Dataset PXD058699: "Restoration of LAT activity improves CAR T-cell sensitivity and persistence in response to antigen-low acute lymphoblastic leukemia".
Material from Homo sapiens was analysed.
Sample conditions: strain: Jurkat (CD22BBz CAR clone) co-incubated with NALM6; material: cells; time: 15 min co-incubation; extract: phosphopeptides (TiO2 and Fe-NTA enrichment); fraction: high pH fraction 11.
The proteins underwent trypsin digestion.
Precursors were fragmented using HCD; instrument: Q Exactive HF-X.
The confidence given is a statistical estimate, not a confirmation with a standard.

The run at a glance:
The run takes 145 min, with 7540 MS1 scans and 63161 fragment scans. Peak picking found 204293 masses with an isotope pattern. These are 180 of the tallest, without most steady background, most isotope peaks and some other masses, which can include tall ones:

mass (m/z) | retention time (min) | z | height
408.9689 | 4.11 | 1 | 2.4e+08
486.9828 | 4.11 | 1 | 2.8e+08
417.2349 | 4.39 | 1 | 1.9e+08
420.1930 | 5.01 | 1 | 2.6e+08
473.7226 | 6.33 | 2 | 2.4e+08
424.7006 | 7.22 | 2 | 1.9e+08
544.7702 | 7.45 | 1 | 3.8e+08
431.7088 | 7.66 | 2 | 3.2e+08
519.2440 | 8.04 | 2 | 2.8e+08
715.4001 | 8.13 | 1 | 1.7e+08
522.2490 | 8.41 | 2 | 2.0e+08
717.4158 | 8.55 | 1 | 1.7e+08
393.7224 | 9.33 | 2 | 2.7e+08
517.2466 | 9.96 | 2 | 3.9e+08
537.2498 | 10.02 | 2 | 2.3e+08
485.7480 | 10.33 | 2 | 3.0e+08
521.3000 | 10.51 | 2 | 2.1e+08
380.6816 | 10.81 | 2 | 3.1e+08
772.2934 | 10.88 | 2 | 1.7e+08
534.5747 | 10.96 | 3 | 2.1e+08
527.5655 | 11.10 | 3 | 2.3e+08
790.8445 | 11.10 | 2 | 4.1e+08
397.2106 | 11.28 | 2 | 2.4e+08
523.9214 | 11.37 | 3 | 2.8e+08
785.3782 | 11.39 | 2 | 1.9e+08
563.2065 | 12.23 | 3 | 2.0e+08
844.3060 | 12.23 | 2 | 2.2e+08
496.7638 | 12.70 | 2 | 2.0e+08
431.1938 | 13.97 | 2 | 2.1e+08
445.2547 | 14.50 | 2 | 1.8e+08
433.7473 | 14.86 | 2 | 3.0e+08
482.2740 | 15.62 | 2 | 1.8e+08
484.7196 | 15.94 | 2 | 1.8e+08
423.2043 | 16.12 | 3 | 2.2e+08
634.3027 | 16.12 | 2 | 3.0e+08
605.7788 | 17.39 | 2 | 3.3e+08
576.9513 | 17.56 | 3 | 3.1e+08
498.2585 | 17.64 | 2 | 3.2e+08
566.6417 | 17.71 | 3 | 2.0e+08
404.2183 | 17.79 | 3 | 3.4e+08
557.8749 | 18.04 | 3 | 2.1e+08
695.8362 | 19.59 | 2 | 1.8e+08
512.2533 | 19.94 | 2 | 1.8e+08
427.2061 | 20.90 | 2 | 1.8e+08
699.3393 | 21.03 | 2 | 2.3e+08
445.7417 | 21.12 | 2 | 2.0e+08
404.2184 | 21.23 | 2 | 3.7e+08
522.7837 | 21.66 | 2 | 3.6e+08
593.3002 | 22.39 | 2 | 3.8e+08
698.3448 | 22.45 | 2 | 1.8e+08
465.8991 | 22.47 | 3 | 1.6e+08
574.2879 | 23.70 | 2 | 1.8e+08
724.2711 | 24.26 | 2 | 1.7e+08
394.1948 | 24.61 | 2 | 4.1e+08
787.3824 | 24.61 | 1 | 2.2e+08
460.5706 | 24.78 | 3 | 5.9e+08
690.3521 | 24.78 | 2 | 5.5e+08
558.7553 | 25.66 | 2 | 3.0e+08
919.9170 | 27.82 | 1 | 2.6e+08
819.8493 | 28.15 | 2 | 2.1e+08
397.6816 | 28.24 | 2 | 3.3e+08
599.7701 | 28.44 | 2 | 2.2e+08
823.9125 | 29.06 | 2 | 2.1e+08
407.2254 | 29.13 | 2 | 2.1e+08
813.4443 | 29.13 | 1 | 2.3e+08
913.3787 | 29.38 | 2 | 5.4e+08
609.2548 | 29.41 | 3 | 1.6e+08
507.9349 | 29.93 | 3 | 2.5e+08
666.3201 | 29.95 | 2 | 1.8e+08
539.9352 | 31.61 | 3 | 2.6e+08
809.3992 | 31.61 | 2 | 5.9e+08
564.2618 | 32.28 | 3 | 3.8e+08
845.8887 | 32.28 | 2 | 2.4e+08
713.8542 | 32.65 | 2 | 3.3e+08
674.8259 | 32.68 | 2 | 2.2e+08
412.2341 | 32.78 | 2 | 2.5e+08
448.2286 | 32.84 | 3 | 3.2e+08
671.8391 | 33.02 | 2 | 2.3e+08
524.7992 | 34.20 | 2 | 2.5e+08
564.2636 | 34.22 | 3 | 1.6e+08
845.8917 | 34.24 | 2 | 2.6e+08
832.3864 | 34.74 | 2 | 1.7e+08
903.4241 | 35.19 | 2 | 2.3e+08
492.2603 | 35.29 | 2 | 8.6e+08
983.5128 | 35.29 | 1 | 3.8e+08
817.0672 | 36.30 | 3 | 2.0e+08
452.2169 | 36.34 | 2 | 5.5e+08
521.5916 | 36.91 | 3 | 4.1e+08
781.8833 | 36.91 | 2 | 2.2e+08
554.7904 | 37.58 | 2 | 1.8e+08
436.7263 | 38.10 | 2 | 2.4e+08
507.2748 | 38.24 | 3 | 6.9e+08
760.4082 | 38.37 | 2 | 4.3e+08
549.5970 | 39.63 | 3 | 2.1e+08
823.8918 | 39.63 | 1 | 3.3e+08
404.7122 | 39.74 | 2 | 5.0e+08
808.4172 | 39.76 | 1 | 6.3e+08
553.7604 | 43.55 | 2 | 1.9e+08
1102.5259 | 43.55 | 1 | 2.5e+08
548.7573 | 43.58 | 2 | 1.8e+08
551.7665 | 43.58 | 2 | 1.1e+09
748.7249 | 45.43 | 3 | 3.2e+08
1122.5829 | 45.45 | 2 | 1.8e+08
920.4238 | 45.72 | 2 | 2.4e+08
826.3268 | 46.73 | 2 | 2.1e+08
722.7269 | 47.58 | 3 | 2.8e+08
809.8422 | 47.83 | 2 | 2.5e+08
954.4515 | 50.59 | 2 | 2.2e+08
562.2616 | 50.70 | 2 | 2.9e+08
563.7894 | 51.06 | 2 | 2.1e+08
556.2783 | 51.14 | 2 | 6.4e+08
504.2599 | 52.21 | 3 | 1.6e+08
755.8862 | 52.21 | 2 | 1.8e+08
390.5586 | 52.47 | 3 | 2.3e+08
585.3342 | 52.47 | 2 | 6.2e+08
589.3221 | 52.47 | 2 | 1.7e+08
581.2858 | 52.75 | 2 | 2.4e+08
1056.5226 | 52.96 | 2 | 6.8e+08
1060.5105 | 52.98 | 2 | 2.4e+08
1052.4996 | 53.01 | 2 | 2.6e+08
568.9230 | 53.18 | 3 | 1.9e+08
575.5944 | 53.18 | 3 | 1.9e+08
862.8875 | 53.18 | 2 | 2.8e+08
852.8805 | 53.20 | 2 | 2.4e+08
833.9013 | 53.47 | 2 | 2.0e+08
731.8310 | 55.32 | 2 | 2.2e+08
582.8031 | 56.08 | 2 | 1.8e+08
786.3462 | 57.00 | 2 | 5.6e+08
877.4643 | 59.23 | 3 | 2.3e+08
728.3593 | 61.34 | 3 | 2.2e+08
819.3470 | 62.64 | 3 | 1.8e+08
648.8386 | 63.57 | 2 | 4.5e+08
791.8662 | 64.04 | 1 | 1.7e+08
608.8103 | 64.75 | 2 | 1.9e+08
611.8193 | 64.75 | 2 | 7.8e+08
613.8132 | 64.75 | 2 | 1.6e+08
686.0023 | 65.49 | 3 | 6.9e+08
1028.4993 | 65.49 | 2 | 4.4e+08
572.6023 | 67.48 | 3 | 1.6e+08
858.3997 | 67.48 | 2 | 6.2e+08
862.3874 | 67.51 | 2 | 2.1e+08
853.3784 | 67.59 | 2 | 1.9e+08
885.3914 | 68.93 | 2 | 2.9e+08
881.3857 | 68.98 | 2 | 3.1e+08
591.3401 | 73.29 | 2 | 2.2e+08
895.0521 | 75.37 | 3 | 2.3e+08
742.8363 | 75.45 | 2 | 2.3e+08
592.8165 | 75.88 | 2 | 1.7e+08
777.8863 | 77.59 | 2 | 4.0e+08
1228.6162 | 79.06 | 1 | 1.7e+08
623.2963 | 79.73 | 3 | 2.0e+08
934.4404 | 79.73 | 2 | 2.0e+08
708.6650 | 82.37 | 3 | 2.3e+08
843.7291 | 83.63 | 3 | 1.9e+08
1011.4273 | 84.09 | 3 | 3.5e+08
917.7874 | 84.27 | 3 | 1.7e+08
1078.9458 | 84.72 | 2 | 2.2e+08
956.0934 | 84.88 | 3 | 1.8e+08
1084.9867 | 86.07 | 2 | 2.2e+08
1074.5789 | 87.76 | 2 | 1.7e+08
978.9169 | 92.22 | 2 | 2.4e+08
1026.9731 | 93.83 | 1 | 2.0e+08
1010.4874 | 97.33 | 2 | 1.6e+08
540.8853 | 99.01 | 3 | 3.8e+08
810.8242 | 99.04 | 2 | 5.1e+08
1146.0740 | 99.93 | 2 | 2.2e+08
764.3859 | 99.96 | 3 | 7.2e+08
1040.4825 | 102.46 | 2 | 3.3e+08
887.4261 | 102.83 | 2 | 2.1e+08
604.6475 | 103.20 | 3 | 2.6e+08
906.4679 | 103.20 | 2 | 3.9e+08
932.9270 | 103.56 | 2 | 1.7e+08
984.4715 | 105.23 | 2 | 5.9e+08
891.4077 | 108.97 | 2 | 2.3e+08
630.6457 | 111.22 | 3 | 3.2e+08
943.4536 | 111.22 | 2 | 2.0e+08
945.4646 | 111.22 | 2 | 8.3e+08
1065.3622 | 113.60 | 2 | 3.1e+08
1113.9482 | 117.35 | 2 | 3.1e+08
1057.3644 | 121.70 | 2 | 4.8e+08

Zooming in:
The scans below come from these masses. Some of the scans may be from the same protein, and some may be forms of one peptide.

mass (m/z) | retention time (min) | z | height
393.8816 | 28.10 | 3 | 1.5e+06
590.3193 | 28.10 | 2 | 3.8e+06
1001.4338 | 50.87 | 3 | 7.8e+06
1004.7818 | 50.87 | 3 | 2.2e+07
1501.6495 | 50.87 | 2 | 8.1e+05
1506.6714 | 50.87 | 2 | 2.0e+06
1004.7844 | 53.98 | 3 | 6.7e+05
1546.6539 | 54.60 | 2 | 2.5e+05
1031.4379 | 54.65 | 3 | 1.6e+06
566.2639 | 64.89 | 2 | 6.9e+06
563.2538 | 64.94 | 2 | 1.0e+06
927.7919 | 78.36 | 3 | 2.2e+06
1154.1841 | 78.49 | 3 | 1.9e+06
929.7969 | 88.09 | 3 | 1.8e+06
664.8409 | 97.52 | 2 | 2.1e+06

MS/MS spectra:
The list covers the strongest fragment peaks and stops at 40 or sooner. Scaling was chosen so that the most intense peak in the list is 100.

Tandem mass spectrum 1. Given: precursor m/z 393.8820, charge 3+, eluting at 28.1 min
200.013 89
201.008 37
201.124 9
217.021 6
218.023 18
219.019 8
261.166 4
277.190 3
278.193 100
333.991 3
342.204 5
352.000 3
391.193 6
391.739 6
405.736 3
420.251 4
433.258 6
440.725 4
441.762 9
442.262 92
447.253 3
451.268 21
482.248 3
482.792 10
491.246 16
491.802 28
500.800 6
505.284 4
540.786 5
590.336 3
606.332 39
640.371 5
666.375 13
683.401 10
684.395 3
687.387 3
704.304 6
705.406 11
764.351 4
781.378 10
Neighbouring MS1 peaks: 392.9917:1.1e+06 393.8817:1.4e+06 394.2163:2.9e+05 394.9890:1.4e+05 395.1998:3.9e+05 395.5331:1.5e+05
Fragment matches:
278.193: y2
442.262: y8-H3PO4++
491.802: y9-H3PO4++
451.268: b9-H3PO4++
491.246: y8++
683.401: y6-H3PO4
781.378: y6
201.124: internal VT
391.739: y7-H3PO4++
391.193: y6++
540.786: y9++
342.204: y6-H3PO4++
440.725: y7++
764.351: y6-NH3
261.166: y2-NH3
482.248: y8-H2O++
Top hit: VVTVSSR(+6.02)S(+79.97)PR(+6.02) (confidence 90%)
Protein: Protein cramped-like (CRAMP1, Q96RY5)

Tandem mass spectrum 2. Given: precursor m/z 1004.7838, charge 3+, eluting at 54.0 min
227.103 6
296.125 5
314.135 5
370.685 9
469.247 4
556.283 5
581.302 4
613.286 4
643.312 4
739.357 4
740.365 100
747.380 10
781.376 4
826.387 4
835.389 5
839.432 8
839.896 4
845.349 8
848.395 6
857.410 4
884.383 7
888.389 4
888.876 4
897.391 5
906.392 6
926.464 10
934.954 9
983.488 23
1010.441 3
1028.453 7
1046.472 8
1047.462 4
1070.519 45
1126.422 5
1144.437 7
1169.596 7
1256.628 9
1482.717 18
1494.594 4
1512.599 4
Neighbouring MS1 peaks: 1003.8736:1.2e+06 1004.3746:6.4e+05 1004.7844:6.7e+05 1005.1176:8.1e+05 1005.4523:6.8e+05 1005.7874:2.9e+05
Fragment matches:
740.365: y8
1070.519: y12
983.488: y11
1482.717: y16
926.464: y10
1256.628: y14
934.954: y20++
370.685: y8++
839.432: y9
1169.596: y13
1144.437: b10
227.103: internal PE
1126.422: b10-H2O
314.135: internal PSE
296.125: internal PSE-H2O
556.283: y6
643.312: y7
469.247: y5
1512.599: b14-H2O
613.286: internal PTTSPE
888.389: b8-H3PO4
Top hit: EDK(+4.03)S(+79.97)PSEESAPTTSPESVSGSVPSSGSSGR(+6.02) (confidence 60%); or EDK(+4.03)SPSEES(+79.97)APTTSPESVSGSVPSSGSSGR(+6.02) (confidence 20%); or EDK(+4.03)SPS(+79.97)EESAPTTSPESVSGSVPSSGSSGR(+6.02) (confidence 10%)
Protein: UV excision repair protein RAD23 homolog A (RAD23A, P54725)

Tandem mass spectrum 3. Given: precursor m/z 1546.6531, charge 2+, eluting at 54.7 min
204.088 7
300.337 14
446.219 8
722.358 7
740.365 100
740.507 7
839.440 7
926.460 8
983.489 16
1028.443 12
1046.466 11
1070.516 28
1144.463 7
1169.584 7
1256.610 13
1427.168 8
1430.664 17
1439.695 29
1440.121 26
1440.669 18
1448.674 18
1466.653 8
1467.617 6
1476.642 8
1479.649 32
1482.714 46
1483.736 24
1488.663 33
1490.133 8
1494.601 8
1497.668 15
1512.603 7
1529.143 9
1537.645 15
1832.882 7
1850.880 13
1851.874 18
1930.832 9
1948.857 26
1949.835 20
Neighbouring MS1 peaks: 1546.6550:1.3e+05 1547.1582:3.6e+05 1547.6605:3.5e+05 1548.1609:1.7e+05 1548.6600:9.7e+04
Fragment matches:
740.365: y8
1482.714: y16
1070.516: y12
1948.857: y20
1851.874: y20-H3PO4 M+1
983.489: y11
1497.668: prec-H3PO4++
1537.645: prec-H2O++
1256.610: y14
1850.880: y20-H3PO4
1046.466: b10-H3PO4
1930.832: y20-H2O
926.460: y10
446.219: b4-H3PO4
722.358: y8-H2O
839.440: y9
1169.584: y13
1512.603: b14-H3PO4
Top hit: EDK(+4.03)S(+79.97)PSEESAPTTS(+79.97)PESVSGSVPSSGSSGR(+6.02) (confidence 65%); or EDK(+4.03)SPS(+79.97)EESAPTTS(+79.97)PESVSGSVPSSGSSGR(+6.02) (confidence 10%); or EDK(+4.03)SPSEES(+79.97)APTTS(+79.97)PESVSGSVPSSGSSGR(+6.02) (confidence 5%)
Protein: UV excision repair protein RAD23 homolog A (RAD23A, P54725)

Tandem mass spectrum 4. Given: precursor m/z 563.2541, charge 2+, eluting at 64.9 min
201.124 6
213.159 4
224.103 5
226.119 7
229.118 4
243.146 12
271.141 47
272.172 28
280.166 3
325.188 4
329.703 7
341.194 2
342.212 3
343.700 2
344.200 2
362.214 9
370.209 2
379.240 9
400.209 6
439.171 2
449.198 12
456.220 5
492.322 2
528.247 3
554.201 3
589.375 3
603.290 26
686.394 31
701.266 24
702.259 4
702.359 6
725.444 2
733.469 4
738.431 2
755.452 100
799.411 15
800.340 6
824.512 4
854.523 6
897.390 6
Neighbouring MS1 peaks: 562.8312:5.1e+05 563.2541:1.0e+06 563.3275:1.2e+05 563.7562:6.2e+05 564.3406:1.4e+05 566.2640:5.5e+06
Fragment matches:
272.172: y2
603.290: y5-H3PO4
701.266: y5
799.411: y7-H3PO4
449.198: y7++
702.359: y6-H3PO4
400.209: y7-H3PO4++
897.390: y7
201.124: a2
800.340: y6
456.220: y4-H3PO4
229.118: b2
554.201: y4
344.200: internal PVF
439.171: y3
341.194: y3-H3PO4
Top hit: LDPVFDS(+79.97)PR (confidence 99%)
Protein: SUN domain-containing protein 1 (SUN1, O94901)

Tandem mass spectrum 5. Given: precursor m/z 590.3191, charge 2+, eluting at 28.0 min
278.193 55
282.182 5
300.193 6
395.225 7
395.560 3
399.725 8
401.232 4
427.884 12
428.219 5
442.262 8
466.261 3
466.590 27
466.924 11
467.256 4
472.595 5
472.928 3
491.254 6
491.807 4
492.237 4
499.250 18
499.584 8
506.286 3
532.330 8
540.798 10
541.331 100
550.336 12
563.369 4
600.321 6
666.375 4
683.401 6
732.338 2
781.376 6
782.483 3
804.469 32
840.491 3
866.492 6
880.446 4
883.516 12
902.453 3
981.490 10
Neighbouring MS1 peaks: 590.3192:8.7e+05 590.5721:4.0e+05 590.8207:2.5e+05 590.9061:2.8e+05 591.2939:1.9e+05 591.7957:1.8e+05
Same neutral mass as scan 1, in a different charge state and at about the same time. Recurring here: that scan's y2, y6 and y8++.
Fragment matches:
541.331: prec-H3PO4++
278.193: y2
804.469: b8-H3PO4
883.516: y8-H3PO4
981.490: y8
442.262: y8-H3PO4++
491.254: y8++
781.376: y6
300.193: b3
683.401: y6-H3PO4
282.182: b3-H2O
880.446: y7
902.453: b8
Top hit: VVTVSSR(+6.02)S(+79.97)PR(+6.02) (confidence 55%)
Protein: Protein cramped-like (CRAMP1, Q96RY5), if the peptide is right

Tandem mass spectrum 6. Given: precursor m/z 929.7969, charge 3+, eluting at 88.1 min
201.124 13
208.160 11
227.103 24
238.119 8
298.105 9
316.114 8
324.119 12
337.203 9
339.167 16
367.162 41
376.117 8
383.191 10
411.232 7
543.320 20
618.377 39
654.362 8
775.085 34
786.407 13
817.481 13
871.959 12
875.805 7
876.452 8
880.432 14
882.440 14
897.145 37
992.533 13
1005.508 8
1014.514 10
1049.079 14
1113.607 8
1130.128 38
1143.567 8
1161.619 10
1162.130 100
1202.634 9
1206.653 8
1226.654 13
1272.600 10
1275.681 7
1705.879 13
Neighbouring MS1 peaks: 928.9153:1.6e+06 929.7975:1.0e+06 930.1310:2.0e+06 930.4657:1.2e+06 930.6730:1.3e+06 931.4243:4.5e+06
Fragment matches:
1162.130: y20++
367.162: b4-H3PO4
618.377: y6
1130.128: y20-CH4SO++
897.145: prec-H3PO4+++
227.103: internal PE
1049.079: y18++
817.481: y8
1226.654: y21++
992.533: y17++
871.959: y15++
208.160: y2
337.203: y3
1113.607: y19++
1206.653: b11-H3PO4
238.119: b3-H3PO4
Top hit: AS(+79.97)PEPELQLR(+6.02)PYQM(+15.99)EVAQPALEGK(+4.03) (confidence 90%)
Protein: Interferon-induced helicase C domain-containing protein 1 (IFIH1, Q9BYX4)

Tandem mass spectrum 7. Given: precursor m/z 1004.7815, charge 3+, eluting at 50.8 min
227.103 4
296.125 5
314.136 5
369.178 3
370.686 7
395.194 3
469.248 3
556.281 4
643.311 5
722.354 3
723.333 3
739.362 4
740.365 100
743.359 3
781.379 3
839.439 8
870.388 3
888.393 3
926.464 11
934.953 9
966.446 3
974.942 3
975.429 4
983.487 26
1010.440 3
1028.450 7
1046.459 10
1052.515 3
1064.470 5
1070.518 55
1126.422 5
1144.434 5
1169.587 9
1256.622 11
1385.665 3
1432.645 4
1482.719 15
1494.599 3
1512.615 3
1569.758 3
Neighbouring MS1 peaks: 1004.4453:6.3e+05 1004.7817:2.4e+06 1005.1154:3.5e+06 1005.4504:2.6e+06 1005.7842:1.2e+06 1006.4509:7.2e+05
Fragment matches:
740.365: y8
1070.518: y12
983.487: y11
1482.719: y16
926.464: y10
1256.622: y14
1046.459: b10-H3PO4
1169.587: y13
934.953: y20++
839.439: y9
370.686: y8++
296.125: internal PSE-H2O
1144.434: b10
643.311: y7
314.136: internal PSE
1126.422: b10-H2O
227.103: internal PE
975.429: b9-H3PO4
556.281: y6
1432.645: b14-H3PO4
1569.758: y17
888.393: b8-H3PO4
469.248: y5
1052.515: y12-H2O
1512.615: b14-H2O
722.354: y8-H2O
1385.665: y15
723.333: y8-NH3
Top hit: EDK(+4.03)S(+79.97)PSEESAPTTSPESVSGSVPSSGSSGR(+6.02) (confidence 80%); or EDK(+4.03)SPS(+79.97)EESAPTTSPESVSGSVPSSGSSGR(+6.02) (confidence 15%)
Protein: UV excision repair protein RAD23 homolog A (RAD23A, P54725)

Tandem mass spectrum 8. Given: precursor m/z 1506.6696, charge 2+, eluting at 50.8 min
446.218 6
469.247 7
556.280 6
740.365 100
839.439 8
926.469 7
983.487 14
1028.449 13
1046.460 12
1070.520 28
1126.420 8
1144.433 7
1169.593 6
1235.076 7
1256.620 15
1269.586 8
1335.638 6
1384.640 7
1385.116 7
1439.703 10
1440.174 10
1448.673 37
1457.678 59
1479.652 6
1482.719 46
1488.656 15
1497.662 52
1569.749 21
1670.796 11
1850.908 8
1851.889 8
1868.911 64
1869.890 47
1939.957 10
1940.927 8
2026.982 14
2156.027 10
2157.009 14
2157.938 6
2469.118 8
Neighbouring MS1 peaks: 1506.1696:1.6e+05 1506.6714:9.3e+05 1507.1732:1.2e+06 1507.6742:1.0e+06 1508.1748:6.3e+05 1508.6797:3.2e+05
Fragment matches:
740.365: y8
1868.911: y20
1457.678: prec-H3PO4++
1497.662: prec-H2O++
1482.719: y16
1070.520: y12
1569.749: y17
1256.620: y14
2026.982: y22
983.487: y11
1046.460: b10-H3PO4
1670.796: y18
1939.957: y21
2156.027: y23
839.439: y9
1269.586: y27-H3PO4++
1126.420: b10-H2O
1850.908: y20-H2O
1851.889: y20-NH3
2469.118: y26
1235.076: y26++
469.247: y5
1144.433: b10
1384.640: y28++
926.469: y10
1335.638: y28-H3PO4++
446.218: b4-H3PO4
1169.593: y13
556.280: y6
Top hit: EDK(+4.03)S(+79.97)PSEESAPTTSPESVSGSVPSSGSSGR(+6.02) (confidence 95%)
Protein: UV excision repair protein RAD23 homolog A (RAD23A, P54725)

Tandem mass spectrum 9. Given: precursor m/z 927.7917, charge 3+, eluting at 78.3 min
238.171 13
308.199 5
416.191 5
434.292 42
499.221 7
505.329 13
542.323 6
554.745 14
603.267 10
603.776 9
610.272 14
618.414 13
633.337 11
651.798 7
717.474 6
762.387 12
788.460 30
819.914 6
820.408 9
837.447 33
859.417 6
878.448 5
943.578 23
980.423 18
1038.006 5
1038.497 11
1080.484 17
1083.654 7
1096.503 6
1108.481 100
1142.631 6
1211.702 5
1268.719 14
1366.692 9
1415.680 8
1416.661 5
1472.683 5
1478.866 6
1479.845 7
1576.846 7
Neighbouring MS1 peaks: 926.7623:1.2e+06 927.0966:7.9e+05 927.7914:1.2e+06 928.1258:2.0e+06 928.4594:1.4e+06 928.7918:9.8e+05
Fragment matches:
1108.481: b10
434.292: y4
837.447: y17++
788.460: y17-H3PO4++
943.578: y9
980.423: b9
1080.484: a10
554.745: b10++
610.272: b5
1268.719: y14-H3PO4
238.171: y2
505.329: y5
618.414: y6
603.267: b11++
1366.692: y14
1415.680: b13
1576.846: y16
651.798: b12++
1478.866: y16-H3PO4
542.323: y11-H3PO4++
308.199: internal PPL
1472.683: b14
1211.702: y13-H3PO4
Top hit: C(+57.02)ADTR(+6.02)PGSEQPPLGGAAS(+79.97)PEVLAPVSK(+4.03) (confidence 99%)
Protein: Protein cramped-like (CRAMP1, Q96RY5)

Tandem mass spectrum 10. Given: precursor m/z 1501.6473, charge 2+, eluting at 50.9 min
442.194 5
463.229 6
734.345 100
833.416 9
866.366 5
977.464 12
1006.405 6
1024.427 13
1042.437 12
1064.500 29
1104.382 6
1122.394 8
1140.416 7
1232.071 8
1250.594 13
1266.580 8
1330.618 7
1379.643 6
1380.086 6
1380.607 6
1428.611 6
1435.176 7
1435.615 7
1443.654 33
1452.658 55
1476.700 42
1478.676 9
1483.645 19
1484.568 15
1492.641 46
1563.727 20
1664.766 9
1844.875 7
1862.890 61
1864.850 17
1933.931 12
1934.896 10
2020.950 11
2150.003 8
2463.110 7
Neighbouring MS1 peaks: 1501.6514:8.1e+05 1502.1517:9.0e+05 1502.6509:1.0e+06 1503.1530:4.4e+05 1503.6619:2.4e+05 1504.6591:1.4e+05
Fragment matches:
734.345: y8
1862.890: y20
1452.658: prec-H3PO4++
1492.641: prec-H2O++
1476.700: y16
1064.500: y12
1563.727: y17
1250.594: y14
1933.931: y21
977.464: y11
1042.437: b10-H3PO4
2020.950: y22
833.416: y9
1664.766: y18
1122.394: b10-H2O
1232.071: y26++
2150.003: y23
1266.580: y27-H3PO4++
1330.618: y28-H3PO4++
1140.416: b10
2463.110: y26
1844.875: y20-H2O
1379.643: y15
463.229: y5
1428.611: b14-H3PO4
442.194: b4-H3PO4
Top hit: EDKS(+79.97)PSEESAPTTSPESVSGSVPSSGSSGR (confidence 98%)
Protein: UV excision repair protein RAD23 homolog A (RAD23A, P54725)

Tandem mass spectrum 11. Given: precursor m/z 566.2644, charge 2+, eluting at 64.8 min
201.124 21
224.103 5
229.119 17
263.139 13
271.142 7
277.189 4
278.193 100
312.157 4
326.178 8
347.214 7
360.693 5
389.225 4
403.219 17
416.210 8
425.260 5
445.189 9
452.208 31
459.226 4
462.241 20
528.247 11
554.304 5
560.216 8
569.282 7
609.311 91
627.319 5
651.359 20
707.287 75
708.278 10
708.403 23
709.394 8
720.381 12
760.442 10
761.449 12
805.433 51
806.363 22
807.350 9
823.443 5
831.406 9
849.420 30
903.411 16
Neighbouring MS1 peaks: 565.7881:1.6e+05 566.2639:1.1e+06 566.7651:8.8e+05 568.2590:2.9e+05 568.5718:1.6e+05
Against scan 4, the neutral mass is about 6.02 Da heavier. Shared peaks include that scan's b2. Shifted by that mass: that scan's y2 to 278.193, y3 to 445.189, y4 to 560.216, y5 to 707.287, y6 to 806.363.
Fragment matches:
278.193: y2
609.311: y5-H3PO4
707.287: y5
805.433: y7-H3PO4
452.208: y7++
806.363: y6
201.124: a2
462.241: y4-H3PO4
403.219: y7-H3PO4++
229.119: b2
903.411: y7
445.189: y3
560.216: y4
347.214: y3-H3PO4
554.304: b5-H2O
459.226: internal DPVF
312.157: internal DPV
Top hit: LDPVFDS(+79.97)PR(+6.02) (confidence 99%)
Protein: SUN domain-containing protein 1 (SUN1, O94901)

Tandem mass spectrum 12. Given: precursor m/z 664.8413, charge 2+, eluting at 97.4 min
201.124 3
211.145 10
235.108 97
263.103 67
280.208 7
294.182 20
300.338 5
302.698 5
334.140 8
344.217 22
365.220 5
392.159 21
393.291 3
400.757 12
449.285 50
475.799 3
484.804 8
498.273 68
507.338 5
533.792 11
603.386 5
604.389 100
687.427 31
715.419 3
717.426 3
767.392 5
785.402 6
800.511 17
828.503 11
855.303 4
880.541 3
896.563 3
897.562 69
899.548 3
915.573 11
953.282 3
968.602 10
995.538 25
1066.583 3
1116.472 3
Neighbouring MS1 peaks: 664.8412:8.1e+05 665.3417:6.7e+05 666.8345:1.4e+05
Fragment matches:
604.389: y5
235.108: a2
897.562: y8-H3PO4
498.273: y8++
263.103: b2
449.285: y8-H3PO4++
687.427: y6-H3PO4
995.538: y8
344.217: y6-H3PO4++
392.159: internal PLT(+79.97)
294.182: y5-NH3++
800.511: y7-H3PO4
400.757: y7-H3PO4++
533.792: y9++
968.602: y9-H3PO4
211.145: internal PL
484.804: y9-H3PO4++
334.140: b3
280.208: y2
785.402: y6
507.338: y4
767.392: y6-H2O
302.698: y5++
393.291: y3
1066.583: y9
Top hit: DFAPLT(+79.97)PNIVR(+6.02) (confidence 99%)
Protein: Protein VAC14 homolog (VAC14, Q08AM6)

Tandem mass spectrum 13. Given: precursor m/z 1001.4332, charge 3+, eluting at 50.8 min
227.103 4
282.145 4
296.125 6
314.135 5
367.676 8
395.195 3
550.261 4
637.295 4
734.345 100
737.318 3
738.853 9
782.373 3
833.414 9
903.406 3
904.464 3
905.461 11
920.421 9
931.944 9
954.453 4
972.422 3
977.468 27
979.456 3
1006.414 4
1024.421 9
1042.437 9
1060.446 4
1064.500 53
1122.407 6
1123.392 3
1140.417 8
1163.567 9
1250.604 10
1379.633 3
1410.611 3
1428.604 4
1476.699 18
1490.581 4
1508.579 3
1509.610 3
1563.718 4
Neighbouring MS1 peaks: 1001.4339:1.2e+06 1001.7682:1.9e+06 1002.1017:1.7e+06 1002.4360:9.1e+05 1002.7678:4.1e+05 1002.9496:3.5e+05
Same neutral mass as scan 10, in a different charge state and at about the same time. Shared peaks include that scan's y8, y9, y11, y12, y14, y15, y16 and y17.
Fragment matches:
734.345: y8
1064.500: y12
977.468: y11
1476.699: y16
1250.604: y14
833.414: y9
931.944: y20++
738.853: y16++
1163.567: y13
1042.437: b10-H3PO4
367.676: y8++
1140.417: b10
1122.407: b10-H2O
296.125: internal PSE-H2O
314.135: internal PSE
637.295: y7
227.103: internal PE
1428.604: b14-H3PO4
1563.718: y17
550.261: y6
1508.579: b14-H2O
1123.392: b10-NH3
1379.633: y15
782.373: y17++
Top hit: EDKS(+79.97)PSEESAPTTSPESVSGSVPSSGSSGR (confidence 75%); or EDKSPS(+79.97)EESAPTTSPESVSGSVPSSGSSGR (confidence 10%)
Protein: UV excision repair protein RAD23 homolog A (RAD23A, P54725)

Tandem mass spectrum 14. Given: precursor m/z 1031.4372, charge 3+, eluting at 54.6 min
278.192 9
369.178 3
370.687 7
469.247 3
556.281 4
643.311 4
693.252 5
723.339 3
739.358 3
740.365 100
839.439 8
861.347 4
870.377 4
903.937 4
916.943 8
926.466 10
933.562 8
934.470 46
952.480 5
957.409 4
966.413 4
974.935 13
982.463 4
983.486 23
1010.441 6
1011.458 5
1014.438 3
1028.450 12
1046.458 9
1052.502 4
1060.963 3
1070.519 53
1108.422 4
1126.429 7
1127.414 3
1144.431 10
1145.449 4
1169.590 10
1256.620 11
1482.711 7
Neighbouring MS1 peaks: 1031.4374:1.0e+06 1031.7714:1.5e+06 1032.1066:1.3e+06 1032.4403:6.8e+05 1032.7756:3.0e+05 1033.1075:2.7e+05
Compared with scan 8, this peptide measures about 79.97 Da heavier. Recurring here: that scan's y8, y9, y10, y11, y12, y13, y14 and y16.
Fragment matches:
740.365: y8
1070.519: y12
983.486: y11
974.935: y20++
1256.620: y14
1169.590: y13
1144.431: b10
926.466: y10
1046.458: b10-H3PO4
839.439: y9
1126.429: b10-H2O
370.687: y8++
1482.711: y16
693.252: internal PTTS(+79.97)PE
556.281: y6
643.311: y7
966.413: y20-NH3++
1052.502: y12-H2O
469.247: y5
723.339: y8-NH3
Top hit: EDK(+4.03)S(+79.97)PSEESAPTTS(+79.97)PESVSGSVPSSGSSGR(+6.02) (confidence 65%); or EDK(+4.03)SPS(+79.97)EESAPTTS(+79.97)PESVSGSVPSSGSSGR(+6.02) (confidence 10%); or EDK(+4.03)S(+79.97)PSEESAPTT(+79.97)SPESVSGSVPSSGSSGR(+6.02) (confidence 5%); or EDK(+4.03)S(+79.97)PSEESAPT(+79.97)TSPESVSGSVPSSGSSGR(+6.02) (confidence 5%)
Protein: UV excision repair protein RAD23 homolog A (RAD23A, P54725)

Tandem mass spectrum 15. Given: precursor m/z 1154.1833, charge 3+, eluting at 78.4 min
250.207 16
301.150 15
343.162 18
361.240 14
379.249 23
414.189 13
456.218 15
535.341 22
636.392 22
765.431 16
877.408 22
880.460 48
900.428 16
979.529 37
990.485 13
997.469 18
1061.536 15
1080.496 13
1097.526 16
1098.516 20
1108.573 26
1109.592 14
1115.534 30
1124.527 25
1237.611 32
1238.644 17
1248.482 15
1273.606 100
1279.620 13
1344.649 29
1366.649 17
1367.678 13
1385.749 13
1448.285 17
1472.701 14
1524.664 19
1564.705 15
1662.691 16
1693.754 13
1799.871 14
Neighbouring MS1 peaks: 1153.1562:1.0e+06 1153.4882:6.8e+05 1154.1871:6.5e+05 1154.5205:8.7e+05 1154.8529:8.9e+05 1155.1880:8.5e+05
Fragment matches:
1273.606: y12
1344.649: y13
877.408: y8
343.162: b4
900.428: y17++
1061.536: y10
1472.701: y14
1799.871: y17
990.485: y9
Top hit: AAEAAPPT(+79.97)QEAQGETEPTEQAPDALEQAADTSR (confidence 60%); or AAEAAPPTQEAQGET(+79.97)EPTEQAPDALEQAADTSR (confidence 30%)
Protein: Cell cycle and apoptosis regulator protein 2 (CCAR2, Q8N163)

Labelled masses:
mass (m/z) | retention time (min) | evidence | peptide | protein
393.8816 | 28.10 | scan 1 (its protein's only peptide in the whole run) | VVTVSSR(+6.02)S(+79.97)PR(+6.02) | CRAMP1 (rests on one peptide)
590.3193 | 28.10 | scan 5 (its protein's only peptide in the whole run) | VVTVSSR(+6.02)S(+79.97)PR(+6.02) (uncertain) | CRAMP1, if the peptide is right (rests on one peptide)
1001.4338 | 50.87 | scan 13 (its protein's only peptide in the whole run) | EDKS(+79.97)PSEESAPTTSPESVSGSVPSSGSSGR (site uncertain) | RAD23A (rests on one peptide)
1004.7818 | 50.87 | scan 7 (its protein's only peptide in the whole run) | EDK(+4.03)S(+79.97)PSEESAPTTSPESVSGSVPSSGSSGR(+6.02) (site uncertain) | RAD23A (rests on one peptide)
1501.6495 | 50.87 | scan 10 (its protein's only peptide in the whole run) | EDKS(+79.97)PSEESAPTTSPESVSGSVPSSGSSGR | RAD23A (rests on one peptide)
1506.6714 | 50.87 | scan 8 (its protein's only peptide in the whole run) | EDK(+4.03)S(+79.97)PSEESAPTTSPESVSGSVPSSGSSGR(+6.02) | RAD23A (rests on one peptide)
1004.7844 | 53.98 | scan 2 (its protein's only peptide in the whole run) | EDK(+4.03)S(+79.97)PSEESAPTTSPESVSGSVPSSGSSGR(+6.02) (site uncertain) | RAD23A (rests on one peptide)
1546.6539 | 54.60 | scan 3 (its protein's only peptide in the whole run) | EDK(+4.03)S(+79.97)PSEESAPTTS(+79.97)PESVSGSVPSSGSSGR(+6.02) (site uncertain) | RAD23A (rests on one peptide)
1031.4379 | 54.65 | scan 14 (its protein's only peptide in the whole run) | EDK(+4.03)S(+79.97)PSEESAPTTS(+79.97)PESVSGSVPSSGSSGR(+6.02) (site uncertain) | RAD23A (rests on one peptide)
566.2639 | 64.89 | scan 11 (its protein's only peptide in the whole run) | LDPVFDS(+79.97)PR(+6.02) | SUN1 (rests on one peptide)
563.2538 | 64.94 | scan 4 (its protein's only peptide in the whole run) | LDPVFDS(+79.97)PR | SUN1 (rests on one peptide)
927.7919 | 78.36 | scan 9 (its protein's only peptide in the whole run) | C(+57.02)ADTR(+6.02)PGSEQPPLGGAAS(+79.97)PEVLAPVSK(+4.03) | CRAMP1 (rests on one peptide)
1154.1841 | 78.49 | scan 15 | AAEAAPPT(+79.97)QEAQGETEPTEQAPDALEQAADTSR (site uncertain) | CCAR2
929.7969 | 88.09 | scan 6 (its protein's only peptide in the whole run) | AS(+79.97)PEPELQLR(+6.02)PYQM(+15.99)EVAQPALEGK(+4.03) | IFIH1 (rests on one peptide)
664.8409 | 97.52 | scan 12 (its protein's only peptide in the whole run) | DFAPLT(+79.97)PNIVR(+6.02) | VAC14 (rests on one peptide)

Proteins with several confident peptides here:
- Scans 1 and 9: 2 peptides of Protein cramped-like (CRAMP1, Q96RY5). These scans cover residues 579-605 and 772-781 of its 1269 residues. Scan 5 may belong here too.